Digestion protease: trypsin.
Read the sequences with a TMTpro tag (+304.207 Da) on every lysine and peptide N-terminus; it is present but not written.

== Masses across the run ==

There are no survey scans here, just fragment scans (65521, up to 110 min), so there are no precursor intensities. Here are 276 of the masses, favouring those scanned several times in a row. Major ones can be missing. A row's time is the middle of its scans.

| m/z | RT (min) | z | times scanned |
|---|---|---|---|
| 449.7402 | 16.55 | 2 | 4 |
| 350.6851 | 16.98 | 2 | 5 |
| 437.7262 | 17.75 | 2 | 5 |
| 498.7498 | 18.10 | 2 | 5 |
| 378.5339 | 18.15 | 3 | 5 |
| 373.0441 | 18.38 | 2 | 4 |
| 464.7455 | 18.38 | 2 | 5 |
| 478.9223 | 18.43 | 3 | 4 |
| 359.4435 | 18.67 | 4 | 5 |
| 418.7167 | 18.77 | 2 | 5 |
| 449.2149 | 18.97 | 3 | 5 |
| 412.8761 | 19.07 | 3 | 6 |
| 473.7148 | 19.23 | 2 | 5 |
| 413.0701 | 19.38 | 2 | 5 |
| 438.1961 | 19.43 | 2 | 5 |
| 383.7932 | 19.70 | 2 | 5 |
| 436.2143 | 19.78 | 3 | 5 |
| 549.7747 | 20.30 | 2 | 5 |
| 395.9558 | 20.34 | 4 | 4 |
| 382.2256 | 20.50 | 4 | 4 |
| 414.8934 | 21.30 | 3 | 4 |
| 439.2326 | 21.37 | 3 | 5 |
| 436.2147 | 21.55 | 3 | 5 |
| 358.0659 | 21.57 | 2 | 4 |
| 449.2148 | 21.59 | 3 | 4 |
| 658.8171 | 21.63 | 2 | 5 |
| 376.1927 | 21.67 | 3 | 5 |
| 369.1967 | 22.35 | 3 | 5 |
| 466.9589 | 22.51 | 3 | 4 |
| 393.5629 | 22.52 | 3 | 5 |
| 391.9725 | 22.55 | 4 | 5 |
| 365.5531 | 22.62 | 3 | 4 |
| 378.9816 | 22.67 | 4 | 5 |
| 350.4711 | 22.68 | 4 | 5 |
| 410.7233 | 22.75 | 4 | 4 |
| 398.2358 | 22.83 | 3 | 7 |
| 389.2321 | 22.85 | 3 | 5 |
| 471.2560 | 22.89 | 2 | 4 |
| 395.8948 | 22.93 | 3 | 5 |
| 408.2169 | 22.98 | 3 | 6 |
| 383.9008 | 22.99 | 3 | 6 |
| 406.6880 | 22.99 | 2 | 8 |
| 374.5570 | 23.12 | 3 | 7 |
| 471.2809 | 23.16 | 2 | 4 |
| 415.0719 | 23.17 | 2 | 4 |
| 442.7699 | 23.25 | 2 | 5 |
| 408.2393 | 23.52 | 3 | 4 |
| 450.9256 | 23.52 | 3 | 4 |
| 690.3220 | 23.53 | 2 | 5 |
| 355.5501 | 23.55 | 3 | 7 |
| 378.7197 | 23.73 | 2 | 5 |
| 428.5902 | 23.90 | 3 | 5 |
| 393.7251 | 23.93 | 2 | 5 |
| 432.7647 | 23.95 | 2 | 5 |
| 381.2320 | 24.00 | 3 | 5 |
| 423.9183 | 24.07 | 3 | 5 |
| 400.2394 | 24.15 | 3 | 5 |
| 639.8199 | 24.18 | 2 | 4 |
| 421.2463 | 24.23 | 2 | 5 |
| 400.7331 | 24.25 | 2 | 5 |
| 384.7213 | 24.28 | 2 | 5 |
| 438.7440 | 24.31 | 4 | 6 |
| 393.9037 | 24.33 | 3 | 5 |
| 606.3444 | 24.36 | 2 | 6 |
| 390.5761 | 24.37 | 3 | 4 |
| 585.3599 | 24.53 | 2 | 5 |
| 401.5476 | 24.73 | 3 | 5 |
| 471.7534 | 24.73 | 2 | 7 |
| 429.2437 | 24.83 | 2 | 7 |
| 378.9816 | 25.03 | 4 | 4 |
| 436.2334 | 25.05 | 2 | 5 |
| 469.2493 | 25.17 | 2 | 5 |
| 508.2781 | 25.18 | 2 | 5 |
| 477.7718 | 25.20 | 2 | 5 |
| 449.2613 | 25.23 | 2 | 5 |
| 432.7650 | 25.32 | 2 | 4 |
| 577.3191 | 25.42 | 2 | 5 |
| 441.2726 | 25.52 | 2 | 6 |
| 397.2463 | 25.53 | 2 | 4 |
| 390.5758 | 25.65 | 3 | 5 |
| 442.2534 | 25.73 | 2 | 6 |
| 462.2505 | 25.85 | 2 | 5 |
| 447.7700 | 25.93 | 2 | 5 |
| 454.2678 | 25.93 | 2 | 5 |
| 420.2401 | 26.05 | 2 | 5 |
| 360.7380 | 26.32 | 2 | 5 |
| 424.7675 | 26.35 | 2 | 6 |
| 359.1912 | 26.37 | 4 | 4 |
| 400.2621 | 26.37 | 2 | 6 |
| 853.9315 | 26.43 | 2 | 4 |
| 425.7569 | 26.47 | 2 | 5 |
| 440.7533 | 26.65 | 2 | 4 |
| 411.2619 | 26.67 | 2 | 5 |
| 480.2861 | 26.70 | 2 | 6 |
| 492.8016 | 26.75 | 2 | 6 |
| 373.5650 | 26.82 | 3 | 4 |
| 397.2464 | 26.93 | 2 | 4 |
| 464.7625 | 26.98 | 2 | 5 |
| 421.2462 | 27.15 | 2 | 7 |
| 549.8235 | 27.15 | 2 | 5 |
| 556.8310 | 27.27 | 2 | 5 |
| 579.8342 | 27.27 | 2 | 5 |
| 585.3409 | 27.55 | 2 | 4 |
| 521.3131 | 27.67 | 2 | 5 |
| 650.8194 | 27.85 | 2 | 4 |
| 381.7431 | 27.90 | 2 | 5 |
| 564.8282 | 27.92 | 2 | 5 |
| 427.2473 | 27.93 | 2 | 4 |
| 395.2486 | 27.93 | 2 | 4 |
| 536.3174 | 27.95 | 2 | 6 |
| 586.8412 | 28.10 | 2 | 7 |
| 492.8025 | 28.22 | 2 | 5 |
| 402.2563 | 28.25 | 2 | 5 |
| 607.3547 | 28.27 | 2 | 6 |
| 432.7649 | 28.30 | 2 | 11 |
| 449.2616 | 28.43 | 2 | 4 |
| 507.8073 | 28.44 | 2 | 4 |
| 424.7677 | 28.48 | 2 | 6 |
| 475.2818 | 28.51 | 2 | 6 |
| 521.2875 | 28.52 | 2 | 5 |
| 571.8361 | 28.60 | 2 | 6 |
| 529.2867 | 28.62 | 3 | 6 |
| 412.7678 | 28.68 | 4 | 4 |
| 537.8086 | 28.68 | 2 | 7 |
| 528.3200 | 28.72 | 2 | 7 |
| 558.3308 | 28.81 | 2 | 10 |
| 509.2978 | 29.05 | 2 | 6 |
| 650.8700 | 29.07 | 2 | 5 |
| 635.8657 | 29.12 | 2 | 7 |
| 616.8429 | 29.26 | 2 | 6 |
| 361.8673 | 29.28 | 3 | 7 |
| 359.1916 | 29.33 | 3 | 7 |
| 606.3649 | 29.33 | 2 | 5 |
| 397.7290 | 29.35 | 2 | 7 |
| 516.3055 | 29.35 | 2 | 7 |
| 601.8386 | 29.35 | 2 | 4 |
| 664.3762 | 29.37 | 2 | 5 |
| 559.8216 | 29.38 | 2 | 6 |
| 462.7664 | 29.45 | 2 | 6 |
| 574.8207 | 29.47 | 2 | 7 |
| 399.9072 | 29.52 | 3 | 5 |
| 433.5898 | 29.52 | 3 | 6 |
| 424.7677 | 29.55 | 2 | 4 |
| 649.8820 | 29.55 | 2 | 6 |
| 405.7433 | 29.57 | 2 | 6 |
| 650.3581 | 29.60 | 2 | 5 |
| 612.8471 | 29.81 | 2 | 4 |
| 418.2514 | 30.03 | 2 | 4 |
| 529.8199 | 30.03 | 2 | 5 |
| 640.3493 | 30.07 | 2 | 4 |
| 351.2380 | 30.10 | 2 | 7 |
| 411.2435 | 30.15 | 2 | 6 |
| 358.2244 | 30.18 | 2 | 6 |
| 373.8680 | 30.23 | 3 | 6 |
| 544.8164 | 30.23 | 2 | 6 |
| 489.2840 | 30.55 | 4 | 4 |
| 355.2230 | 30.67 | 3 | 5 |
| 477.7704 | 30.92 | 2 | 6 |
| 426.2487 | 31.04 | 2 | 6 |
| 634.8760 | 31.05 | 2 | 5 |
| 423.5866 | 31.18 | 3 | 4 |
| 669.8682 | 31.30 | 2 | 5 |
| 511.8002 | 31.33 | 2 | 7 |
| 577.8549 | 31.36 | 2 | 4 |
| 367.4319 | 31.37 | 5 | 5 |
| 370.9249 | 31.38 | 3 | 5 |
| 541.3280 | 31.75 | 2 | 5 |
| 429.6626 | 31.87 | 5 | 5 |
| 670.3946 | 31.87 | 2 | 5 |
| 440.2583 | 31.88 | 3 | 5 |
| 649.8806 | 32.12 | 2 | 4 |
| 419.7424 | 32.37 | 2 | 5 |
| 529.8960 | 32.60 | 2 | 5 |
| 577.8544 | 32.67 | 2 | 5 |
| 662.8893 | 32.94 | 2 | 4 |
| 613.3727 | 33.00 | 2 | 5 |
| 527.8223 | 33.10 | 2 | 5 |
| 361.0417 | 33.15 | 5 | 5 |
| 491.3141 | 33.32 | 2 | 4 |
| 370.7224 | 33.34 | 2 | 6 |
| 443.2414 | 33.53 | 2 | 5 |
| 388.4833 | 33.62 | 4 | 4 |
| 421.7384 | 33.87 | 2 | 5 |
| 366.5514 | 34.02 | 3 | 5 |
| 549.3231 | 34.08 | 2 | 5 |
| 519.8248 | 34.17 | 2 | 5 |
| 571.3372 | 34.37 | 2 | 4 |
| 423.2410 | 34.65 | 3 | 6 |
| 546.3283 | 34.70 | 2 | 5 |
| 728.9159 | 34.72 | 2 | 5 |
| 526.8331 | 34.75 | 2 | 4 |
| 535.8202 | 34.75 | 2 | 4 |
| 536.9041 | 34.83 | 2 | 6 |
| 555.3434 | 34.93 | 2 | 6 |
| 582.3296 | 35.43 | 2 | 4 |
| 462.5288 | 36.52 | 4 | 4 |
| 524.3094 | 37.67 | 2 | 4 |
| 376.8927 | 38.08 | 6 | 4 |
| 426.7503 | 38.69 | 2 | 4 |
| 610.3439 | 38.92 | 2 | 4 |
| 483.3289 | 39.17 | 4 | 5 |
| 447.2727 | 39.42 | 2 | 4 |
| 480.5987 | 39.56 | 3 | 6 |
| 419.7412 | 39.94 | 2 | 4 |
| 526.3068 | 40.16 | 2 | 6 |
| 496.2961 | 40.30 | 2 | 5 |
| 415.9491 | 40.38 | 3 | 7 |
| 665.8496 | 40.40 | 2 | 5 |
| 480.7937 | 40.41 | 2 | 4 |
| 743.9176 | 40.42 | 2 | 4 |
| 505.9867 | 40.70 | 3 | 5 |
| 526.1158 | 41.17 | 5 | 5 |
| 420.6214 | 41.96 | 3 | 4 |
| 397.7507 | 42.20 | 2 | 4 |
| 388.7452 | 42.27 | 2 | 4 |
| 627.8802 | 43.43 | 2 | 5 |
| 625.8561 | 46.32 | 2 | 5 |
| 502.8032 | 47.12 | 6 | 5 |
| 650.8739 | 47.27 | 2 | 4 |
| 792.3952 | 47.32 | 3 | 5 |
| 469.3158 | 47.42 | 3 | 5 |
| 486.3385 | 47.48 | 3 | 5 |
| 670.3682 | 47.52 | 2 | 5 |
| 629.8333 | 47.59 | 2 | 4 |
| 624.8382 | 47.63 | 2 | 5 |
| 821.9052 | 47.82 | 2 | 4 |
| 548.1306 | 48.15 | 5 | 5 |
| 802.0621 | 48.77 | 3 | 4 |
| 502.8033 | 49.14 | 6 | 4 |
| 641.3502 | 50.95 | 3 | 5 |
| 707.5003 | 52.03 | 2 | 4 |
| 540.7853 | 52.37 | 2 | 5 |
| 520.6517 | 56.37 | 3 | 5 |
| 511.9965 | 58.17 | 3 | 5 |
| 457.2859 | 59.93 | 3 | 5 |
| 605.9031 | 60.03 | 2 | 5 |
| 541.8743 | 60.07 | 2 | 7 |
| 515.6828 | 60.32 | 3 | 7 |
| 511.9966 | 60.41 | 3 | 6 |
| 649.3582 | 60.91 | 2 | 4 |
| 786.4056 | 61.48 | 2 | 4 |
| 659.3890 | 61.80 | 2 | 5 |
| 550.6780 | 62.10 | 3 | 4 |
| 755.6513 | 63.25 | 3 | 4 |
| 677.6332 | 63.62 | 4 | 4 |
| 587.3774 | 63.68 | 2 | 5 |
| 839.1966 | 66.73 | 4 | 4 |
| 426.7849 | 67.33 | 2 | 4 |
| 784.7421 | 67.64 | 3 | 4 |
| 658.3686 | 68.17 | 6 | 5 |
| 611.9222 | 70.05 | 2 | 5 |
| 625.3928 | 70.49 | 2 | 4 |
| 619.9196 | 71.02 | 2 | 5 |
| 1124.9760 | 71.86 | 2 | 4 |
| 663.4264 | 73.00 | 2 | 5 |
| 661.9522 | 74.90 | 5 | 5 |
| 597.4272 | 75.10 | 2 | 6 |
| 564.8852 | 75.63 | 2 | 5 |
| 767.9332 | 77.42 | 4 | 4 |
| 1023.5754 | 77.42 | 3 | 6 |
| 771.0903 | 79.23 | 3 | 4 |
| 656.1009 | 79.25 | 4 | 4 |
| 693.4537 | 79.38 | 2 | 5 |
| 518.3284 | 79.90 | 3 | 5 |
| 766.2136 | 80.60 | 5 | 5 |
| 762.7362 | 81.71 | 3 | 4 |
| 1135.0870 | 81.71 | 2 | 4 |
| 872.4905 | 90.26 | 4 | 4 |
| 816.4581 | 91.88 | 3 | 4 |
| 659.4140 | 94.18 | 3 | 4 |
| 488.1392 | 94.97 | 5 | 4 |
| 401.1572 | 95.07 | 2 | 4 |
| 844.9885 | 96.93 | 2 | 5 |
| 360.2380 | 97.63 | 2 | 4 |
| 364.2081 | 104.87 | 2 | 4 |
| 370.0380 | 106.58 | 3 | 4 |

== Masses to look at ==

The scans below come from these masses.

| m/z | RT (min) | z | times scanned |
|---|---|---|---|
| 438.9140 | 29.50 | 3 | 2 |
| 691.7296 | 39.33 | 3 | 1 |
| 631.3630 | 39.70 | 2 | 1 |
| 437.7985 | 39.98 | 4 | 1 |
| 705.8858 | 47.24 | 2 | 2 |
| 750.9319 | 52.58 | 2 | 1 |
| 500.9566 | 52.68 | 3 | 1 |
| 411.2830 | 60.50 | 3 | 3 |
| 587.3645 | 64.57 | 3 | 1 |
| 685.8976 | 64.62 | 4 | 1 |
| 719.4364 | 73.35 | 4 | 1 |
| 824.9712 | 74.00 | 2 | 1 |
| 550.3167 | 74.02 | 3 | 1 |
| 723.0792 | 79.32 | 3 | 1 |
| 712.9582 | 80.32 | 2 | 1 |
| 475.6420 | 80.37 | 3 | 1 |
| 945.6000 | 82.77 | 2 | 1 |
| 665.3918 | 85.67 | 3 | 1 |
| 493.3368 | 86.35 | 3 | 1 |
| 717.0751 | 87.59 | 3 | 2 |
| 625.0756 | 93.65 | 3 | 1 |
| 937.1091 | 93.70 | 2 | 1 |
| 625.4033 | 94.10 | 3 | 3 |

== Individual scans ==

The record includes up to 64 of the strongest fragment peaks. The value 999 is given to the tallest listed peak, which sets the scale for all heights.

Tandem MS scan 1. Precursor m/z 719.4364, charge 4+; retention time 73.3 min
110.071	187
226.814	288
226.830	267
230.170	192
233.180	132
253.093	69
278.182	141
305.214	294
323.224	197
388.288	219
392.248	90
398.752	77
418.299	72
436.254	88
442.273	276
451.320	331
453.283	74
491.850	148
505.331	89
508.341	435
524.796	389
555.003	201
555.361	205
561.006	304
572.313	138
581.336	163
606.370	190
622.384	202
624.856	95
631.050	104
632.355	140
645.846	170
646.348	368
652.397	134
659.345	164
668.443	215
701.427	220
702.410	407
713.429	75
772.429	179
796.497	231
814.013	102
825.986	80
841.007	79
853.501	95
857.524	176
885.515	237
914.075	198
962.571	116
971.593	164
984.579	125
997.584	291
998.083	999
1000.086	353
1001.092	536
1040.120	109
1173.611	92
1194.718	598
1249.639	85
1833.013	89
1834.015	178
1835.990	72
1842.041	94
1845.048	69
Best hit: HLLQHDLSKPLVLLSPQATR - 0.99
What each peak is:
110.071	187	imm H
226.814	288	none
226.830	267	none
230.170	192	none
233.180	132	none
253.093	69	none
278.182	141	b2++
305.214	294	intact tag
323.224	197	none
388.288	219	none
392.248	90	none
398.752	77	b4++
418.299	72	none
436.254	88	none
442.273	276	b1
451.320	331	none
453.283	74	none
491.850	148	none
505.331	89	none
508.341	435	none
524.796	389	b6++
555.003	201	none
555.361	205	b2
561.006	304	b9+++
572.313	138	y5
581.336	163	b7++
606.370	190	none
622.384	202	none
624.856	95	b8++
631.050	104	b11+++
632.355	140	none
645.846	170	none
646.348	368	none
652.397	134	none
659.345	164	y6
668.443	215	b3
701.427	220	none
702.410	407	none
713.429	75	none
772.429	179	y7
796.497	231	b4
814.013	102	y12++
825.986	80	none
841.007	79	b9++
853.501	95	none
857.524	176	y13++
885.515	237	y8
914.075	198	y14++
962.571	116	y15-H2O++
971.593	164	y15++
984.579	125	y9
997.584	291	none
998.083	999	none
1000.086	353	none
1001.092	536	none
1040.120	109	y16++
1173.611	92	none
1194.718	598	y11
1249.639	85	none
1833.013	89	none
1834.015	178	none
1835.990	72	none
1842.041	94	none
1845.048	69	none

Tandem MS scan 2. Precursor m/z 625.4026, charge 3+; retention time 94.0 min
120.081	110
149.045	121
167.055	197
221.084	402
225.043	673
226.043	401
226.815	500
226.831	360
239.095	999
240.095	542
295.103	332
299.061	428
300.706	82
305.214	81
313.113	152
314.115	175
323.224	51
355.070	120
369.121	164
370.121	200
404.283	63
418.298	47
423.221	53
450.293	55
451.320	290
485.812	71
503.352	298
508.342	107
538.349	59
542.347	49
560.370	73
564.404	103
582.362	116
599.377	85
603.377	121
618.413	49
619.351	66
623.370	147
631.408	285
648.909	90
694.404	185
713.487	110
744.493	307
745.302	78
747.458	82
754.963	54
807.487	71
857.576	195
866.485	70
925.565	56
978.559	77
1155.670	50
Best hit: LAAALLPLLAN(+0.98)GK - 0.99
What each peak is:
120.081	110	none
149.045	121	none
167.055	197	none
221.084	402	none
225.043	673	none
226.043	401	none
226.815	500	none
226.831	360	none
239.095	999	none
240.095	542	none
295.103	332	none
299.061	428	none
300.706	82	none
305.214	81	intact tag
313.113	152	none
314.115	175	none
323.224	51	none
355.070	120	none
369.121	164	none
370.121	200	none
404.283	63	none
418.298	47	b1
423.221	53	none
450.293	55	none
451.320	290	y1
485.812	71	none
503.352	298	none
508.342	107	y2
538.349	59	none
542.347	49	none
560.370	73	b3
564.404	103	none
582.362	116	none
599.377	85	none
603.377	121	none
618.413	49	none
619.351	66	none
623.370	147	y3
631.408	285	b4
648.909	90	none
694.404	185	y4
713.487	110	none
744.493	307	b5
745.302	78	none
747.458	82	none
754.963	54	none
807.487	71	y5
857.576	195	b6
866.485	70	none
925.565	56	none
978.559	77	none
1155.670	50	none

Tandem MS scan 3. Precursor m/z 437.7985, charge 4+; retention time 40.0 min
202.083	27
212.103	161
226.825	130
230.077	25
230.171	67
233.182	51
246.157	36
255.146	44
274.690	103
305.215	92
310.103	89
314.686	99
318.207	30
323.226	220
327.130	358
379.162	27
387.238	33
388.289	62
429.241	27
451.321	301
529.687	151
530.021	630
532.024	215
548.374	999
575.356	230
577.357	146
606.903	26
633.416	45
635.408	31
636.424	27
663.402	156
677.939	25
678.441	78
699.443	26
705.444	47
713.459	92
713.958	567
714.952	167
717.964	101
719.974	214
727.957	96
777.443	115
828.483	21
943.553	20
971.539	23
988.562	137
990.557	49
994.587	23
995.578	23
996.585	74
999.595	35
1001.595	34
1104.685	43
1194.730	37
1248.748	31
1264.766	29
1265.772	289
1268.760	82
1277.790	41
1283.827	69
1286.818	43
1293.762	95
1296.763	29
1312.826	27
Best hit: no reliable match

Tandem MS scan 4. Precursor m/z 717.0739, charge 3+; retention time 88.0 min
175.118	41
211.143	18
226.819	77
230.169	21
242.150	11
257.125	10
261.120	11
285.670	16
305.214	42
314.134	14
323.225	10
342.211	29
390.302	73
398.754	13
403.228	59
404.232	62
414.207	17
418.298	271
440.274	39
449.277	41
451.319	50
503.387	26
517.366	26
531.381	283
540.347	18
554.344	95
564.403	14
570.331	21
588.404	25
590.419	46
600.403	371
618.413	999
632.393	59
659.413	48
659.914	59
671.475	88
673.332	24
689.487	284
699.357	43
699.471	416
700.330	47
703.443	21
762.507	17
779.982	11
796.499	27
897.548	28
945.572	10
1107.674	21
Best hit: QHLLTPIPIIQQAMAGN - 0.80
What each peak is:
175.118	41	none
211.143	18	none
226.819	77	none
230.169	21	none
242.150	11	none
257.125	10	none
261.120	11	y3
285.670	16	b2++
305.214	42	intact tag
314.134	14	none
323.225	10	none
342.211	29	b3++
390.302	73	none
398.754	13	b4++
403.228	59	none
404.232	62	none
414.207	17	none
418.298	271	none
440.274	39	b5-H2O++
449.277	41	b5++
451.319	50	none
503.387	26	none
517.366	26	none
531.381	283	none
540.347	18	none
554.344	95	b7++
564.403	14	none
570.331	21	b2
588.404	25	none
590.419	46	none
600.403	371	none
618.413	999	none
632.393	59	none
659.413	48	b9++
659.914	59	b9++ 13C
671.475	88	none
673.332	24	none
689.487	284	none
699.357	43	none
699.471	416	none
700.330	47	none
703.443	21	none
762.507	17	none
779.982	11	b11++
796.499	27	b4
897.548	28	b5
945.572	10	none
1107.674	21	b7

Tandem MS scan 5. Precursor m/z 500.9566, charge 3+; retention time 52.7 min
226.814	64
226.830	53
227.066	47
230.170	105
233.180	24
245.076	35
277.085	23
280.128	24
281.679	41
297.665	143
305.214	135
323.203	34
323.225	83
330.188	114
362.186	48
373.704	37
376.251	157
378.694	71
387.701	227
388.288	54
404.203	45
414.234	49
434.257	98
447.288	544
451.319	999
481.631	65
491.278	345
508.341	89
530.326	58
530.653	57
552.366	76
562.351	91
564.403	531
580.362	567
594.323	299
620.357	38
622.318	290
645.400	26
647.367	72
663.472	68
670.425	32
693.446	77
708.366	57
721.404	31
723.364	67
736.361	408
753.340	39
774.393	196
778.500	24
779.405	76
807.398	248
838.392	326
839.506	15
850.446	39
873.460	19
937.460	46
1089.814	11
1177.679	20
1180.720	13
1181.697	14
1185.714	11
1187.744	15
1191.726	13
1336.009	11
Best hit: AAM(+15.99)EDVLK - 0.99
What each peak is:
226.814	64	none
226.830	53	none
227.066	47	none
230.170	105	none
233.180	24	none
245.076	35	none
277.085	23	none
280.128	24	none
281.679	41	none
297.665	143	none
305.214	135	intact tag
323.203	34	none
323.225	83	none
330.188	114	none
362.186	48	none
373.704	37	none
376.251	157	b1
378.694	71	none
387.701	227	none
388.288	54	none
404.203	45	none
414.234	49	none
434.257	98	none
447.288	544	b2
451.319	999	y1
481.631	65	none
491.278	345	none
508.341	89	none
530.326	58	b3-CH4SO
530.653	57	none
552.366	76	none
562.351	91	none
564.403	531	y2
580.362	567	none
594.323	299	b3
620.357	38	none
622.318	290	none
645.400	26	none
647.367	72	none
663.472	68	y3
670.425	32	none
693.446	77	none
708.366	57	none
721.404	31	none
723.364	67	b4
736.361	408	none
753.340	39	none
774.393	196	b5-CH4SO
778.500	24	y4
779.405	76	none
807.398	248	none
838.392	326	b5
839.506	15	none
850.446	39	none
873.460	19	b6-CH4SO
937.460	46	b6
1089.814	11	none
1177.679	20	none
1180.720	13	none
1181.697	14	none
1185.714	11	none
1187.744	15	none
1191.726	13	none
1336.009	11	none
Further peaks fit a co-eluting peptide: EGMNAIEK, charge 3, m/z 500.62; its peaks: b2 at 491.278 | y2 at 580.362 | b3 at 622.318 | y3 at 693.446 | b4 at 736.361 | b5 at 807.398

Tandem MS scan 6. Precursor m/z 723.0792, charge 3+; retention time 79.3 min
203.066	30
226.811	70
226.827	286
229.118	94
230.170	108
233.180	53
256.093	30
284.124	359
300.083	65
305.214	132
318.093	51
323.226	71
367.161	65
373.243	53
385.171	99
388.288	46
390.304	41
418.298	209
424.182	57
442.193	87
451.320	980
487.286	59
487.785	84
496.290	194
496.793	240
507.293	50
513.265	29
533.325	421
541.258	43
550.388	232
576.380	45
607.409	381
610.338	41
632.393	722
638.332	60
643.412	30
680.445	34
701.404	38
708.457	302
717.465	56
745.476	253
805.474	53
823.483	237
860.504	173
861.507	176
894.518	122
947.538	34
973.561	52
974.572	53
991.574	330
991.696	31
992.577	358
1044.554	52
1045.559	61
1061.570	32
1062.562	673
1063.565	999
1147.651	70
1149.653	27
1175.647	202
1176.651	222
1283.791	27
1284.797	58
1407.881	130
Best hit: IDVLDSDIPADTGVK picked at isotope +1 - 0.99
What each peak is:
203.066	30	internal DS
226.811	70	none
226.827	286	none
229.118	94	internal LD
230.170	108	none
233.180	53	none
256.093	30	none
284.124	359	internal PAD
300.083	65	internal DSD-H2O
305.214	132	intact tag
318.093	51	internal DSD
323.226	71	none
367.161	65	none
373.243	53	none
385.171	99	internal PADT
388.288	46	none
390.304	41	a1
418.298	209	b1
424.182	57	none
442.193	87	internal PADTG
451.320	980	y1
487.286	59	y7-H2O++
487.785	84	y7-H2O++ 13C
496.290	194	y7++
496.793	240	y7++ 13C
507.293	50	none
513.265	29	none
533.325	421	b2
541.258	43	internal PADTGV
550.388	232	y2
576.380	45	none
607.409	381	y3
610.338	41	none
632.393	722	b3
638.332	60	none
643.412	30	none
680.445	34	none
701.404	38	none
708.457	302	y4
717.465	56	none
745.476	253	b4
805.474	53	y5-H2O
823.483	237	y5
860.504	173	b5
861.507	176	b5 13C
894.518	122	y6
947.538	34	b6
973.561	52	y7-H2O
974.572	53	y7-H2O 13C
991.574	330	y7
991.696	31	none
992.577	358	y7 13C
1044.554	52	b7-H2O
1045.559	61	b7-H2O 13C
1061.570	32	none
1062.562	673	b7
1063.565	999	b7 13C
1147.651	70	a8
1149.653	27	none
1175.647	202	b8
1176.651	222	b8 13C
1283.791	27	none
1284.797	58	none
1407.881	130	none

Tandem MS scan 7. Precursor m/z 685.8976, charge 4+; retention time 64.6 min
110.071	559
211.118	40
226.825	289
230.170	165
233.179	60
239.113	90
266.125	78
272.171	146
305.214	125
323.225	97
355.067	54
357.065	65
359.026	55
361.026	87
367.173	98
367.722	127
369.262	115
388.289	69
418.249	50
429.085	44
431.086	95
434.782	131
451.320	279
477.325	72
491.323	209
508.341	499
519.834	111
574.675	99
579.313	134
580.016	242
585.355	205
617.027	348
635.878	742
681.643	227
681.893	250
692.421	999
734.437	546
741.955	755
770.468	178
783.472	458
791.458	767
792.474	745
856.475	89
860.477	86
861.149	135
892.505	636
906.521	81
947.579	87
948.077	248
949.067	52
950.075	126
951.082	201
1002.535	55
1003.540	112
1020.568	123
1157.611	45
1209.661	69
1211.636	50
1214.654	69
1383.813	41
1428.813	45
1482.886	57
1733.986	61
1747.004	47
Best hit: KMIGMTLVTHQTGPEGK - 0.99
What each peak is:
110.071	559	imm H
211.118	40	internal TH-CO
226.825	289	none
230.170	165	none
233.179	60	none
239.113	90	internal TH
266.125	78	internal HQ
272.171	146	none
305.214	125	intact tag
323.225	97	none
355.067	54	none
357.065	65	none
359.026	55	none
361.026	87	none
367.173	98	internal THQ
367.722	127	y4++
369.262	115	b1++
388.289	69	none
418.249	50	none
429.085	44	none
431.086	95	none
434.782	131	b2++
451.320	279	y1
477.325	72	none
491.323	209	b3++
508.341	499	y2
519.834	111	b4++
574.675	99	none
579.313	134	y8++
580.016	242	none
585.355	205	b5++
617.027	348	b11+++
635.878	742	b6++
681.643	227	parent-NH3++++
681.893	250	parent-NH3++++ 13C
692.421	999	b7++
734.437	546	y4
741.955	755	b8++
770.468	178	none
783.472	458	b9-H2O++
791.458	767	y5
792.474	745	b9++
856.475	89	none
860.477	86	none
861.149	135	none
892.505	636	y6
906.521	81	none
947.579	87	none
948.077	248	none
949.067	52	none
950.075	126	none
951.082	201	none
1002.535	55	y16++
1003.540	112	y7-NH3
1020.568	123	y7
1157.611	45	none
1209.661	69	none
1211.636	50	none
1214.654	69	none
1383.813	41	none
1428.813	45	none
1482.886	57	none
1733.986	61	none
1747.004	47	none

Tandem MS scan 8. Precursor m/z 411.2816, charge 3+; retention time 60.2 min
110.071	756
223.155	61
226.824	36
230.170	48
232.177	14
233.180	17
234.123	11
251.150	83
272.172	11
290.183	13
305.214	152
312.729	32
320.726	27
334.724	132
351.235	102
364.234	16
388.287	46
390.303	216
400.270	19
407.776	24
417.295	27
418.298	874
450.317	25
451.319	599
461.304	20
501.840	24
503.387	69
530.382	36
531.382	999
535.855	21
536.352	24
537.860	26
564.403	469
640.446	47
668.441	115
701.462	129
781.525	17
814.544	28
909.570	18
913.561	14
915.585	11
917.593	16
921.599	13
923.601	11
Best hit: no confident match

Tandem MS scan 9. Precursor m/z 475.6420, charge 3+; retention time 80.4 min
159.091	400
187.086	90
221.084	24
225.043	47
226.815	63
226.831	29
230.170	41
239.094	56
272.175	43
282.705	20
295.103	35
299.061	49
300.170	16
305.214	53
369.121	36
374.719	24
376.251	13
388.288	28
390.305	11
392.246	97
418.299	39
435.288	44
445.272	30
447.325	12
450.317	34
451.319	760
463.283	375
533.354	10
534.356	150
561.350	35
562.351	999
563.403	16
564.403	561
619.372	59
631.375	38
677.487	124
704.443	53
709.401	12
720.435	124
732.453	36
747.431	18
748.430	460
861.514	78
Best hit: SAVWLIK - 0.95
What each peak is:
159.091	400	imm W
187.086	90	none
221.084	24	none
225.043	47	none
226.815	63	none
226.831	29	none
230.170	41	none
239.094	56	none
272.175	43	internal WL-CO
282.705	20	y2++
295.103	35	none
299.061	49	none
300.170	16	internal WL
305.214	53	intact tag
369.121	36	none
374.719	24	none
376.251	13	none
388.288	28	none
390.305	11	none
392.246	97	b1
418.299	39	none
435.288	44	a2
445.272	30	b2-H2O
447.325	12	none
450.317	34	none
451.319	760	y1
463.283	375	b2
533.354	10	none
534.356	150	a3
561.350	35	none
562.351	999	b3
563.403	16	none
564.403	561	y2
619.372	59	none
631.375	38	none
677.487	124	y3
704.443	53	none
709.401	12	none
720.435	124	a4
732.453	36	none
747.431	18	none
748.430	460	b4
861.514	78	b5

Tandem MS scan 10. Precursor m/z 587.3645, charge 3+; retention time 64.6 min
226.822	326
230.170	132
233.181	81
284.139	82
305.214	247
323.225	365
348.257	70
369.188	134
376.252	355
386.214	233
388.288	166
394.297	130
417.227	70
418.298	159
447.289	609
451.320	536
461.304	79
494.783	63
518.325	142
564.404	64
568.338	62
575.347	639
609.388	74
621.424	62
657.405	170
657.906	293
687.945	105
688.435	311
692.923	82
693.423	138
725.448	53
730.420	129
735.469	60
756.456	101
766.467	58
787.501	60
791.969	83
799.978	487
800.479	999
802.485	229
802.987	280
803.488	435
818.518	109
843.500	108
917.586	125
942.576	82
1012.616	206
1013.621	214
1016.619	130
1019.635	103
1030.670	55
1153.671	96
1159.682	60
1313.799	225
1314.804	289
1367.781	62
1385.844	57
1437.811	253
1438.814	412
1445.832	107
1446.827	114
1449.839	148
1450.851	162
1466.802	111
Best hit: AAPWLVKPNR - 0.99
What each peak is:
226.822	326	none
230.170	132	none
233.181	81	none
284.139	82	none
305.214	247	intact tag
323.225	365	none
348.257	70	a1
369.188	134	y3-NH3
376.252	355	b1
386.214	233	y3
388.288	166	none
394.297	130	none
417.227	70	none
418.298	159	none
447.289	609	b2
451.320	536	none
461.304	79	none
494.783	63	none
518.325	142	none
564.404	64	none
568.338	62	none
575.347	639	none
609.388	74	none
621.424	62	none
657.405	170	y8++
657.906	293	none
687.945	105	b7++
688.435	311	none
692.923	82	y9++
693.423	138	y9++ 13C
725.448	53	none
730.420	129	b4
735.469	60	none
756.456	101	none
766.467	58	none
787.501	60	none
791.969	83	none
799.978	487	none
800.479	999	none
802.485	229	none
802.987	280	none
803.488	435	none
818.518	109	y4
843.500	108	b5
917.586	125	y5
942.576	82	b6
1012.616	206	none
1013.621	214	none
1016.619	130	none
1019.635	103	none
1030.670	55	y6
1153.671	96	none
1159.682	60	none
1313.799	225	y8
1314.804	289	y8 13C
1367.781	62	none
1385.844	57	none
1437.811	253	none
1438.814	412	none
1445.832	107	none
1446.827	114	none
1449.839	148	none
1450.851	162	none
1466.802	111	none

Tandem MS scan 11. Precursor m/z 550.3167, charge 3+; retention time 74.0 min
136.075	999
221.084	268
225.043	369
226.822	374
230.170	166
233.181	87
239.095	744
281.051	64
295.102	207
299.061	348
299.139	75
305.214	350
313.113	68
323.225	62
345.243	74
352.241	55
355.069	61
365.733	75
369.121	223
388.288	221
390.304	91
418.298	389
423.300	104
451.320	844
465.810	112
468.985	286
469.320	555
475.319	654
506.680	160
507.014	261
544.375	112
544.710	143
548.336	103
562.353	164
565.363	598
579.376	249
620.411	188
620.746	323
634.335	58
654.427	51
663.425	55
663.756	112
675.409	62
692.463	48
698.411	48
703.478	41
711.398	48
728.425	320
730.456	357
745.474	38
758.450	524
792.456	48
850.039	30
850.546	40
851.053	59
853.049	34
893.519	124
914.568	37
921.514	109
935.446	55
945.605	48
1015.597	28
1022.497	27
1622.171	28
Best hit: IGPWYYNK - 0.99
What each peak is:
136.075	999	imm Y
221.084	268	none
225.043	369	none
226.822	374	none
230.170	166	none
233.181	87	none
239.095	744	none
281.051	64	none
295.102	207	none
299.061	348	none
299.139	75	none
305.214	350	intact tag
313.113	68	none
323.225	62	none
345.243	74	none
352.241	55	none
355.069	61	none
365.733	75	none
369.121	223	none
388.288	221	none
390.304	91	a1
418.298	389	b1
423.300	104	none
451.320	844	y1
465.810	112	none
468.985	286	none
469.320	555	none
475.319	654	b2
506.680	160	none
507.014	261	none
544.375	112	a3
544.710	143	none
548.336	103	y2-NH3
562.353	164	none
565.363	598	y2
579.376	249	none
620.411	188	none
620.746	323	none
634.335	58	none
654.427	51	none
663.425	55	none
663.756	112	none
675.409	62	none
692.463	48	none
698.411	48	none
703.478	41	none
711.398	48	y3-NH3
728.425	320	y3
730.456	357	a4
745.474	38	none
758.450	524	b4
792.456	48	none
850.039	30	none
850.546	40	none
851.053	59	none
853.049	34	none
893.519	124	a5
914.568	37	none
921.514	109	b5
935.446	55	none
945.605	48	none
1015.597	28	none
1022.497	27	none
1622.171	28	none

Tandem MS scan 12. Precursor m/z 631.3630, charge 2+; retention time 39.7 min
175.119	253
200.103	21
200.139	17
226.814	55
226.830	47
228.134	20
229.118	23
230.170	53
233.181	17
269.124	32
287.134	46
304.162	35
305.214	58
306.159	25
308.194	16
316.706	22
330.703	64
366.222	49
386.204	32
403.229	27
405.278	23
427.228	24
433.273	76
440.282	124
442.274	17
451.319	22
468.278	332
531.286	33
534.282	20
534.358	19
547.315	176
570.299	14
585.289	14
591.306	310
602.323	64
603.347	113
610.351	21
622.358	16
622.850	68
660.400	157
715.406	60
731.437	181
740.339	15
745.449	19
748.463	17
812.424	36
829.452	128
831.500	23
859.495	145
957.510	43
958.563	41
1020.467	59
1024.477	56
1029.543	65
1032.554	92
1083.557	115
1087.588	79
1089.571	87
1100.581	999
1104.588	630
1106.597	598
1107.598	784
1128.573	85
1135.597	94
Best hit: QNLAQVER - 0.99
What each peak is:
175.119	253	y1
200.103	21	none
200.139	17	none
226.814	55	none
226.830	47	none
228.134	20	none
229.118	23	none
230.170	53	none
233.181	17	none
269.124	32	none
287.134	46	y2-NH3
304.162	35	y2
305.214	58	intact tag
306.159	25	none
308.194	16	none
316.706	22	none
330.703	64	none
366.222	49	none
386.204	32	y3-NH3
403.229	27	y3
405.278	23	a1
427.228	24	internal NLAQ
433.273	76	b1
440.282	124	none
442.274	17	none
451.319	22	none
468.278	332	none
531.286	33	y4
534.282	20	none
534.358	19	none
547.315	176	b2
570.299	14	none
585.289	14	none
591.306	310	none
602.323	64	y5
603.347	113	none
610.351	21	none
622.358	16	parent-H2O++
622.850	68	parent-NH3++
660.400	157	b3
715.406	60	y6
731.437	181	b4
740.339	15	none
745.449	19	none
748.463	17	none
812.424	36	y7-NH3
829.452	128	y7
831.500	23	a5
859.495	145	b5
957.510	43	none
958.563	41	b6
1020.467	59	none
1024.477	56	none
1029.543	65	none
1032.554	92	none
1083.557	115	none
1087.588	79	none
1089.571	87	none
1100.581	999	none
1104.588	630	none
1106.597	598	none
1107.598	784	none
1128.573	85	none
1135.597	94	none

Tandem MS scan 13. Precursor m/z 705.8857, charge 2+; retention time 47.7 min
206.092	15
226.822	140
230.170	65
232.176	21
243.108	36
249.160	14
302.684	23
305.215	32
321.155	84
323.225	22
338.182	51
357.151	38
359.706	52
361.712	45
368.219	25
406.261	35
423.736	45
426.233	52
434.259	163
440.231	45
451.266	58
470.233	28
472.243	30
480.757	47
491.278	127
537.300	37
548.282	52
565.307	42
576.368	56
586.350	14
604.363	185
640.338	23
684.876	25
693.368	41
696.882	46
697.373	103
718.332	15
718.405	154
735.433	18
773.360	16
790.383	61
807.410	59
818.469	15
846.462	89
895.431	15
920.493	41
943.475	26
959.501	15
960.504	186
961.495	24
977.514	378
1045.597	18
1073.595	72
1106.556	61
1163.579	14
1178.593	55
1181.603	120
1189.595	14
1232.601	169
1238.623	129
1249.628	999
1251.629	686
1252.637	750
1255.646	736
Best hit: EGINQNLYR - 0.99
What each peak is:
206.092	15	none
226.822	140	none
230.170	65	none
232.176	21	none
243.108	36	none
249.160	14	none
302.684	23	none
305.215	32	intact tag
321.155	84	y2-NH3
323.225	22	none
338.182	51	y2
357.151	38	internal NQN
359.706	52	none
361.712	45	none
368.219	25	none
406.261	35	a1
423.736	45	none
426.233	52	none
434.259	163	b1
440.231	45	none
451.266	58	y3
470.233	28	internal INQN
472.243	30	none
480.757	47	none
491.278	127	b2
537.300	37	none
548.282	52	y4-NH3
565.307	42	y4
576.368	56	a3
586.350	14	b3-H2O
604.363	185	b3
640.338	23	none
684.876	25	none
693.368	41	y5
696.882	46	parent-H2O++
697.373	103	parent-NH3++
718.332	15	none
718.405	154	b4
735.433	18	none
773.360	16	none
790.383	61	y6-NH3
807.410	59	y6
818.469	15	a5
846.462	89	b5
895.431	15	none
920.493	41	y7
943.475	26	b6-NH3
959.501	15	none
960.504	186	b6
961.495	24	none
977.514	378	y8
1045.597	18	a7
1073.595	72	b7
1106.556	61	none
1163.579	14	none
1178.593	55	none
1181.603	120	none
1189.595	14	none
1232.601	169	none
1238.623	129	none
1249.628	999	none
1251.629	686	none
1252.637	750	none
1255.646	736	none

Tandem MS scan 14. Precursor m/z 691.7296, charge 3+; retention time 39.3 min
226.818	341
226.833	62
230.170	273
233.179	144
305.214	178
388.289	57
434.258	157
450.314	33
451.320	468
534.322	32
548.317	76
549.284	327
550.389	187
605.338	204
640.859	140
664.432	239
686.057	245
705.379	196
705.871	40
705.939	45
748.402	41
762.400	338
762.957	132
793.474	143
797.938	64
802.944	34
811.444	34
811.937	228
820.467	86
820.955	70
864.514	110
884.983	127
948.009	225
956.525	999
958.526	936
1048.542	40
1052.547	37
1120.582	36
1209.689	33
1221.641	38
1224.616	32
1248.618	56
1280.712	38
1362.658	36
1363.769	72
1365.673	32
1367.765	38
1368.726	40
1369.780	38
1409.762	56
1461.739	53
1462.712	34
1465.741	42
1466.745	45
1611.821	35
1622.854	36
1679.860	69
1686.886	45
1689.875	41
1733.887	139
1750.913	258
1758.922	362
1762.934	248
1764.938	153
Best hit: EDNKNAENVK - 0.99
What each peak is:
226.818	341	none
226.833	62	none
230.170	273	none
233.179	144	none
305.214	178	intact tag
388.289	57	none
434.258	157	b1
450.314	33	none
451.320	468	y1
534.322	32	none
548.317	76	b4++
549.284	327	b2
550.389	187	y2
605.338	204	b5++
640.859	140	b6++
664.432	239	y3
686.057	245	parent-NH3+++
705.379	196	b7++
705.871	40	none
705.939	45	y7++
748.402	41	none
762.400	338	b8++
762.957	132	y8++
793.474	143	y4
797.938	64	none
802.944	34	none
811.444	34	none
811.937	228	b9++
820.467	86	y9++
820.955	70	none
864.514	110	y5
884.983	127	none
948.009	225	none
956.525	999	none
958.526	936	none
1048.542	40	none
1052.547	37	none
1120.582	36	none
1209.689	33	none
1221.641	38	none
1224.616	32	none
1248.618	56	none
1280.712	38	b6
1362.658	36	none
1363.769	72	none
1365.673	32	none
1367.765	38	none
1368.726	40	none
1369.780	38	none
1409.762	56	b7
1461.739	53	none
1462.712	34	none
1465.741	42	none
1466.745	45	none
1611.821	35	none
1622.854	36	b9
1679.860	69	none
1686.886	45	none
1689.875	41	none
1733.887	139	none
1750.913	258	none
1758.922	362	none
1762.934	248	none
1764.938	153	none

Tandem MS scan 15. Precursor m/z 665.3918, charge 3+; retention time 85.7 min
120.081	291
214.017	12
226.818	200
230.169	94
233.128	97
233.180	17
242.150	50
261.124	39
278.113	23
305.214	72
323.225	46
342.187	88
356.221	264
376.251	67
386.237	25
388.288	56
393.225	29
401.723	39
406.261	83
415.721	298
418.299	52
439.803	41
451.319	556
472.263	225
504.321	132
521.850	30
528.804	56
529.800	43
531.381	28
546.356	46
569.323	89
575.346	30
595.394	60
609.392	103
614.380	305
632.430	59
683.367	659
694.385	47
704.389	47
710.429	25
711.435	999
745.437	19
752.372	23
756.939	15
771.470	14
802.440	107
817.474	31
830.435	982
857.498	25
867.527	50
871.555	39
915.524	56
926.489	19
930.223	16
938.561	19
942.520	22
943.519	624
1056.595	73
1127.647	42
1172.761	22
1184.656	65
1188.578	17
Best hit: TYNFLIAGVPYK - 0.99
What each peak is:
120.081	291	imm F
214.017	12	none
226.818	200	none
230.169	94	none
233.128	97	internal PY-CO
233.180	17	none
242.150	50	internal IAG
261.124	39	internal PY
278.113	23	internal YN
305.214	72	intact tag
323.225	46	none
342.187	88	none
356.221	264	y3++
376.251	67	none
386.237	25	none
388.288	56	none
393.225	29	none
401.723	39	none
406.261	83	b1
415.721	298	none
418.299	52	none
439.803	41	none
451.319	556	y1
472.263	225	none
504.321	132	none
521.850	30	none
528.804	56	none
529.800	43	none
531.381	28	none
546.356	46	none
569.323	89	b2
575.346	30	none
595.394	60	none
609.392	103	none
614.380	305	y2
632.430	59	none
683.367	659	b3
694.385	47	none
704.389	47	none
710.429	25	none
711.435	999	y3
745.437	19	none
752.372	23	none
756.939	15	none
771.470	14	none
802.440	107	a4
817.474	31	none
830.435	982	b4
857.498	25	none
867.527	50	y5
871.555	39	none
915.524	56	a5
926.489	19	b5-NH3
930.223	16	none
938.561	19	y6
942.520	22	none
943.519	624	b5
1056.595	73	b6
1127.647	42	b7
1172.761	22	none
1184.656	65	b8
1188.578	17	none

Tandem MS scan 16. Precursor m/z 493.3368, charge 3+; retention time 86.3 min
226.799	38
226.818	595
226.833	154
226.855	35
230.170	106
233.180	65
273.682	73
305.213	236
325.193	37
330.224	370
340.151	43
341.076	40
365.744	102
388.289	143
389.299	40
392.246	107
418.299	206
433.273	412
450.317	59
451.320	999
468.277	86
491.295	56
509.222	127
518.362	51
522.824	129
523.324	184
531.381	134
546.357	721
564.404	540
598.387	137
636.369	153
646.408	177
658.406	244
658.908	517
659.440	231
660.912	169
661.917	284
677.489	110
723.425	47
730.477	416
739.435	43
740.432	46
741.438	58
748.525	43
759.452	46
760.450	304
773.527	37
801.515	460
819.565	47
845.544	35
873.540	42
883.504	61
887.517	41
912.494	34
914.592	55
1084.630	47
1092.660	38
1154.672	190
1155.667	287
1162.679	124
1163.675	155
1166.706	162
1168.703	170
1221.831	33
Best hit: QILAALIK - 0.99
What each peak is:
226.799	38	none
226.818	595	none
226.833	154	none
226.855	35	none
230.170	106	none
233.180	65	none
273.682	73	none
305.213	236	intact tag
325.193	37	none
330.224	370	none
340.151	43	none
341.076	40	none
365.744	102	none
388.289	143	none
389.299	40	none
392.246	107	none
418.299	206	none
433.273	412	b1
450.317	59	none
451.320	999	y1
468.277	86	none
491.295	56	none
509.222	127	none
518.362	51	a2
522.824	129	none
523.324	184	none
531.381	134	none
546.357	721	b2
564.404	540	y2
598.387	137	none
636.369	153	none
646.408	177	none
658.406	244	none
658.908	517	none
659.440	231	b3
660.912	169	none
661.917	284	none
677.489	110	y3
723.425	47	none
730.477	416	b4
739.435	43	none
740.432	46	none
741.438	58	none
748.525	43	y4
759.452	46	none
760.450	304	none
773.527	37	none
801.515	460	b5
819.565	47	y5
845.544	35	none
873.540	42	none
883.504	61	none
887.517	41	none
912.494	34	none
914.592	55	b6
1084.630	47	none
1092.660	38	none
1154.672	190	none
1155.667	287	none
1162.679	124	none
1163.675	155	none
1166.706	162	none
1168.703	170	none
1221.831	33	none

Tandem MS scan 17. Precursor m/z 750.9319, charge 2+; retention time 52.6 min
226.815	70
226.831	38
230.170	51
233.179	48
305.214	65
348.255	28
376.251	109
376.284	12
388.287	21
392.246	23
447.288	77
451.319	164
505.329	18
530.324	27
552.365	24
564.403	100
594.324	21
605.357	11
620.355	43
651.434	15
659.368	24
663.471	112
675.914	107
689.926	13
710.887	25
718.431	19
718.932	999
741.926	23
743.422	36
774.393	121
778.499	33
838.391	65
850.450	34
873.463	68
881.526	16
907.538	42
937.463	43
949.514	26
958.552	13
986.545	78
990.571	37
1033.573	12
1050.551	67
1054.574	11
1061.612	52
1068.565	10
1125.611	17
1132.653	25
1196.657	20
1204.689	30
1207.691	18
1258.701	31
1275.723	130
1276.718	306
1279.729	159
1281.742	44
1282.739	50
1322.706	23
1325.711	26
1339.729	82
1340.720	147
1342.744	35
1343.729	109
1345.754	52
The same neutral mass as scan 5, in a different charge state and at about the same time. Shared peaks include that scan's b2, b3, b5, b6, y1, y2, y3 and y4.
Best hit: AAM(+15.99)EDVLK - 0.99
What each peak is:
226.815	70	none
226.831	38	none
230.170	51	none
233.179	48	none
305.214	65	intact tag
348.255	28	a1
376.251	109	b1
376.284	12	none
388.287	21	none
392.246	23	none
447.288	77	b2
451.319	164	y1
505.329	18	none
530.324	27	b3-CH4SO
552.365	24	none
564.403	100	y2
594.324	21	b3
605.357	11	none
620.355	43	none
651.434	15	none
659.368	24	b4-CH4SO
663.471	112	y3
675.914	107	none
689.926	13	none
710.887	25	none
718.431	19	none
718.932	999	parent-CH4SO++
741.926	23	parent-H2O++
743.422	36	none
774.393	121	b5-CH4SO
778.499	33	y4
838.391	65	b5
850.450	34	none
873.463	68	b6-CH4SO
881.526	16	none
907.538	42	y5
937.463	43	b6
949.514	26	none
958.552	13	none
986.545	78	b7-CH4SO
990.571	37	y6-CH4SO
1033.573	12	none
1050.551	67	b7
1054.574	11	y6
1061.612	52	y7-CH4SO
1068.565	10	none
1125.611	17	y7
1132.653	25	none
1196.657	20	none
1204.689	30	none
1207.691	18	none
1258.701	31	none
1275.723	130	none
1276.718	306	none
1279.729	159	none
1281.742	44	none
1282.739	50	none
1322.706	23	none
1325.711	26	none
1339.729	82	none
1340.720	147	none
1342.744	35	none
1343.729	109	none
1345.754	52	none

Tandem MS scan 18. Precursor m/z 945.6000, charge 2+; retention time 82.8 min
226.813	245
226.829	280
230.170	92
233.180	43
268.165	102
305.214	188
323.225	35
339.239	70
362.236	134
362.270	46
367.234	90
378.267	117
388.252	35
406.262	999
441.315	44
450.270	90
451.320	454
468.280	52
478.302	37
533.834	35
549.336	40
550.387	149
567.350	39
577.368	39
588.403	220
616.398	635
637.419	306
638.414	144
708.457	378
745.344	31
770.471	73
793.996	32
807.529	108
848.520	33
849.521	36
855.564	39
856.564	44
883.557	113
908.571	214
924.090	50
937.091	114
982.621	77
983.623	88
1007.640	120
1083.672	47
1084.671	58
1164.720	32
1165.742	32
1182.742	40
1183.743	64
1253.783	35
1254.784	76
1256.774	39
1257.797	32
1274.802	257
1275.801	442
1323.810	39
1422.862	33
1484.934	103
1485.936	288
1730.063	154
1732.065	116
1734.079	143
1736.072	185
Best hit: TPLPGLVTVASVK - 0.99
What each peak is:
226.813	245	none
226.829	280	none
230.170	92	none
233.180	43	none
268.165	102	internal LPG
305.214	188	intact tag
323.225	35	none
339.239	70	none
362.236	134	none
362.270	46	none
367.234	90	internal PGLV
378.267	117	a1
388.252	35	none
406.262	999	b1
441.315	44	none
450.270	90	none
451.320	454	y1
468.280	52	internal PGLVT
478.302	37	internal PLPGL
533.834	35	none
549.336	40	none
550.387	149	y2
567.350	39	internal PGLVTV
577.368	39	internal PLPGLV
588.403	220	a3
616.398	635	b3
637.419	306	y3
638.414	144	none
708.457	378	y4
745.344	31	none
770.471	73	b5
793.996	32	none
807.529	108	y5
848.520	33	none
849.521	36	none
855.564	39	a6
856.564	44	none
883.557	113	b6
908.571	214	y6
924.090	50	none
937.091	114	parent-NH3++
982.621	77	b7
983.623	88	b7 13C
1007.640	120	y7
1083.672	47	b8
1084.671	58	b8 13C
1164.720	32	b9-H2O
1165.742	32	none
1182.742	40	b9
1183.743	64	none
1253.783	35	b10
1254.784	76	none
1256.774	39	none
1257.797	32	none
1274.802	257	y10
1275.801	442	none
1323.810	39	none
1422.862	33	none
1484.934	103	y12
1485.936	288	none
1730.063	154	none
1732.065	116	none
1734.079	143	none
1736.072	185	none

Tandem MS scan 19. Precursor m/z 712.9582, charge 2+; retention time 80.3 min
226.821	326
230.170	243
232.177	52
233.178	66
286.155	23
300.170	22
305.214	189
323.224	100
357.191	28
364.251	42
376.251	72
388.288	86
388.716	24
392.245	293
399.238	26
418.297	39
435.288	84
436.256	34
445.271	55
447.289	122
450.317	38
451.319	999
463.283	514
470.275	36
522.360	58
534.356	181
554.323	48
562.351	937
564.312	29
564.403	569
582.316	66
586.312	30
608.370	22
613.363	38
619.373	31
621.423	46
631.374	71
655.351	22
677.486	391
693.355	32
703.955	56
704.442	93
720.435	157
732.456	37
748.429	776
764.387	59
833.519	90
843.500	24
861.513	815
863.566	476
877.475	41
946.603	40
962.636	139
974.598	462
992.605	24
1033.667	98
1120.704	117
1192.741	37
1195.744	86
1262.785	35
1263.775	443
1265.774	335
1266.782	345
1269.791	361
The same neutral mass as scan 9, at another charge and at about the same time. The peaks in common include scan 9's b1, b2, b3, b4, b5, y1, y2 and y3.
Best hit: SAVWLIK - 0.98
What each peak is:
226.821	326	none
230.170	243	none
232.177	52	none
233.178	66	none
286.155	23	internal VW
300.170	22	internal WL
305.214	189	intact tag
323.224	100	none
357.191	28	internal AVW
364.251	42	a1
376.251	72	none
388.288	86	none
388.716	24	none
392.245	293	b1
399.238	26	internal VWL
418.297	39	none
435.288	84	a2
436.256	34	none
445.271	55	b2-H2O
447.289	122	none
450.317	38	none
451.319	999	y1
463.283	514	b2
470.275	36	internal AVWL
522.360	58	none
534.356	181	a3
554.323	48	none
562.351	937	b3
564.312	29	none
564.403	569	y2
582.316	66	none
586.312	30	none
608.370	22	none
613.363	38	none
619.373	31	none
621.423	46	none
631.374	71	none
655.351	22	none
677.486	391	y3
693.355	32	none
703.955	56	parent-H2O++
704.442	93	parent-NH3++
720.435	157	a4
732.456	37	none
748.429	776	b4
764.387	59	none
833.519	90	a5
843.500	24	b5-H2O
861.513	815	b5
863.566	476	y4
877.475	41	none
946.603	40	a6
962.636	139	y5
974.598	462	b6
992.605	24	none
1033.667	98	y6
1120.704	117	none
1192.741	37	none
1195.744	86	none
1262.785	35	none
1263.775	443	none
1265.774	335	none
1266.782	345	none
1269.791	361	none

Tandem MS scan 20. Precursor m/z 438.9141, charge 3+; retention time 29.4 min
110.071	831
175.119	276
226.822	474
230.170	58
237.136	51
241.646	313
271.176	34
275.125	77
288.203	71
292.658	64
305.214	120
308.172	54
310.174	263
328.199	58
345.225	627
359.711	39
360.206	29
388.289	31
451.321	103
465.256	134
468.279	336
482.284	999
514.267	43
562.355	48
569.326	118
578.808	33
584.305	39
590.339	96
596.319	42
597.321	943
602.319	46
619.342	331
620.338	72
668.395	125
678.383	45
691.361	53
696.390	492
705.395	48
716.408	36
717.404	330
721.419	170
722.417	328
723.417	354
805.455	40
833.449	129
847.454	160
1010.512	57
Best hit: YEVHHGIR - 0.99
What each peak is:
110.071	831	imm H
175.119	276	y1
226.822	474	none
230.170	58	none
237.136	51	internal VH
241.646	313	y4++
271.176	34	y2-NH3
275.125	77	internal HH
288.203	71	y2
292.658	64	none
305.214	120	intact tag
308.172	54	internal HGI
310.174	263	y5++
328.199	58	y3-NH3
345.225	627	y3
359.711	39	y6++
360.206	29	none
388.289	31	none
451.321	103	none
465.256	134	y4-NH3
468.279	336	b1
482.284	999	y4
514.267	43	b6++
562.355	48	none
569.326	118	a2
578.808	33	none
584.305	39	none
590.339	96	none
596.319	42	none
597.321	943	b2
602.319	46	y5-NH3
619.342	331	y5
620.338	72	none
668.395	125	a3
678.383	45	b3-H2O
691.361	53	none
696.390	492	b3
705.395	48	none
716.408	36	none
717.404	330	none
721.419	170	none
722.417	328	none
723.417	354	none
805.455	40	a4
833.449	129	b4
847.454	160	y7
1010.512	57	none

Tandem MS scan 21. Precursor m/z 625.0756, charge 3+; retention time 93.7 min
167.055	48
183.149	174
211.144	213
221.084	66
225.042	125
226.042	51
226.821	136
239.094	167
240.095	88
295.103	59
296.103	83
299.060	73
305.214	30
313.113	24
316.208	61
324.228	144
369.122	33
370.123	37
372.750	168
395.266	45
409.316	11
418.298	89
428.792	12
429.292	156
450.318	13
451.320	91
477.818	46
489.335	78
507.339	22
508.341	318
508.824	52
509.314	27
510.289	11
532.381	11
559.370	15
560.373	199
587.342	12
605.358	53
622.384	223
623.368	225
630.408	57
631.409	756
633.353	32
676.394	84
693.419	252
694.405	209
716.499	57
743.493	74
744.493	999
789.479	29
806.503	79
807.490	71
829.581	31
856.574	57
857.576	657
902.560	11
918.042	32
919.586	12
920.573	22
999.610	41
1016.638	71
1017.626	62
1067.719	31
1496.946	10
Compared with scan 2, this peptide measures about 0.98 Da lighter. The peaks in common include scan 2's b1, b3, b4, b5, b6, y1 and y2. Shifted by that mass: that scan's y3 to 622.384, y4 to 693.419, y5 to 806.503.
Best hit: LAAALLPLLANGK - 0.99
What each peak is:
167.055	48	none
183.149	174	internal LP-CO
211.144	213	internal LP
221.084	66	none
225.042	125	none
226.042	51	none
226.821	136	none
239.094	167	none
240.095	88	none
295.103	59	none
296.103	83	none
299.060	73	none
305.214	30	intact tag
313.113	24	none
316.208	61	none
324.228	144	internal LLP
369.122	33	none
370.123	37	none
372.750	168	none
395.266	45	internal ALLP
409.316	11	none
418.298	89	b1
428.792	12	none
429.292	156	none
450.318	13	none
451.320	91	y1
477.818	46	none
489.335	78	b2
507.339	22	none
508.341	318	y2
508.824	52	y7++
509.314	27	none
510.289	11	none
532.381	11	a3
559.370	15	none
560.373	199	b3
587.342	12	none
605.358	53	y3-NH3
622.384	223	y3
623.368	225	none
630.408	57	none
631.409	756	b4
633.353	32	none
676.394	84	y4-NH3
693.419	252	y4
694.405	209	none
716.499	57	a5
743.493	74	none
744.493	999	b5
789.479	29	y5-NH3
806.503	79	y5
807.490	71	none
829.581	31	a6
856.574	57	none
857.576	657	b6
902.560	11	y6-NH3
918.042	32	none
919.586	12	y6
920.573	22	none
999.610	41	y7-NH3
1016.638	71	y7
1017.626	62	none
1067.719	31	b8
1496.946	10	none

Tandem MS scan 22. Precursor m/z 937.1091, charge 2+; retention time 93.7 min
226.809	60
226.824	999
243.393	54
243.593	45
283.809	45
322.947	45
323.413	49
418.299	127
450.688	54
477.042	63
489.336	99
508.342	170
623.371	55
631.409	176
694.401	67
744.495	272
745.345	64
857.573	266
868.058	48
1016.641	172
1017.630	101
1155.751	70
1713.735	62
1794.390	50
Same neutral mass as scan 21, at another charge and at about the same time. Shared peaks include that scan's b1, b2, b4, b5, b6, y2 and y7.
Best hit: LAAALLPLLANGK - 0.99
What each peak is:
226.809	60	none
226.824	999	none
243.393	54	none
243.593	45	none
283.809	45	none
322.947	45	none
323.413	49	none
418.299	127	b1
450.688	54	none
477.042	63	none
489.336	99	b2
508.342	170	y2
623.371	55	none
631.409	176	b4
694.401	67	none
744.495	272	b5
745.345	64	none
857.573	266	b6
868.058	48	none
1016.641	172	y7
1017.630	101	none
1155.751	70	none
1713.735	62	none
1794.390	50	none

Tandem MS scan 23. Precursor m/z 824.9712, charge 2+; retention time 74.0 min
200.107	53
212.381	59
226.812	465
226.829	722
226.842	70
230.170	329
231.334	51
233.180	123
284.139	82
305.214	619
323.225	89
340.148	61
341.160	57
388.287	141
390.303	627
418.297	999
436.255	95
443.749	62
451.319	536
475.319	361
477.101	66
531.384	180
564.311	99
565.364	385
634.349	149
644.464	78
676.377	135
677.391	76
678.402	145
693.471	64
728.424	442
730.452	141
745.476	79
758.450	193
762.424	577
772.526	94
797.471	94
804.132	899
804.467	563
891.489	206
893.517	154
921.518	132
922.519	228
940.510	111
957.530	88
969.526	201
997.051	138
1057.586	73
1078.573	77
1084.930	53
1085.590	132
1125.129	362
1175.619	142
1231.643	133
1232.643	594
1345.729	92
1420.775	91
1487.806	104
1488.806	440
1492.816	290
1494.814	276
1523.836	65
Same neutral mass as scan 11, at another charge and at about the same time. Shared peaks include scan 11's b1, b2, b4, b5, y1, y2 and y3.
Best hit: IGPWYYNK - 0.99
What each peak is:
200.107	53	none
212.381	59	none
226.812	465	none
226.829	722	none
226.842	70	none
230.170	329	none
231.334	51	none
233.180	123	none
284.139	82	none
305.214	619	intact tag
323.225	89	none
340.148	61	none
341.160	57	internal GPW
388.287	141	none
390.303	627	a1
418.297	999	b1
436.255	95	none
443.749	62	none
451.319	536	y1
475.319	361	b2
477.101	66	none
531.384	180	none
564.311	99	none
565.364	385	y2
634.349	149	none
644.464	78	none
676.377	135	none
677.391	76	none
678.402	145	none
693.471	64	none
728.424	442	y3
730.452	141	a4
745.476	79	none
758.450	193	b4
762.424	577	none
772.526	94	none
797.471	94	none
804.132	899	none
804.467	563	none
891.489	206	y4
893.517	154	a5
921.518	132	b5
922.519	228	none
940.510	111	none
957.530	88	none
969.526	201	none
997.051	138	none
1057.586	73	none
1078.573	77	none
1084.930	53	none
1085.590	132	none
1125.129	362	none
1175.619	142	none
1231.643	133	y7
1232.643	594	none
1345.729	92	none
1420.775	91	none
1487.806	104	none
1488.806	440	none
1492.816	290	none
1494.814	276	none
1523.836	65	none

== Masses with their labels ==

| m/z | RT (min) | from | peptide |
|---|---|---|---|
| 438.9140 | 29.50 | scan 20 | YEVHHGIR |
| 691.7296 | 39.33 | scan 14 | EDNKNAENVK |
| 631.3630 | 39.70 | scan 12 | QNLAQVER |
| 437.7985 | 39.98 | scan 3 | unlabelled |
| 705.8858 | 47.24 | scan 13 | EGINQNLYR |
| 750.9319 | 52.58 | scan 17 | AAM(+15.99)EDVLK |
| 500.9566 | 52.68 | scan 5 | AAM(+15.99)EDVLK |
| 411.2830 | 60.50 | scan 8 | unlabelled |
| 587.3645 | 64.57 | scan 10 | AAPWLVKPNR |
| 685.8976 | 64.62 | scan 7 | KMIGMTLVTHQTGPEGK |
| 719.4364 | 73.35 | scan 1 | HLLQHDLSKPLVLLSPQATR |
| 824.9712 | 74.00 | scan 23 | IGPWYYNK |
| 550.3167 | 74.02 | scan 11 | IGPWYYNK |
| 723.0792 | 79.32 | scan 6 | IDVLDSDIPADTGVK picked at isotope +1 |
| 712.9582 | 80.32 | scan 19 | SAVWLIK |
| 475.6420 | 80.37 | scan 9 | SAVWLIK |
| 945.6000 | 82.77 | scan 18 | TPLPGLVTVASVK |
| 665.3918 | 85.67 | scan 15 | TYNFLIAGVPYK |
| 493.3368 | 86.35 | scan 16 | QILAALIK |
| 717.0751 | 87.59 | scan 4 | QHLLTPIPIIQQAMAGN (uncertain) |
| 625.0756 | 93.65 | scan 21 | LAAALLPLLANGK |
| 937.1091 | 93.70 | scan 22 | LAAALLPLLANGK |
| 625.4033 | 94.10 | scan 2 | LAAALLPLLAN(+0.98)GK |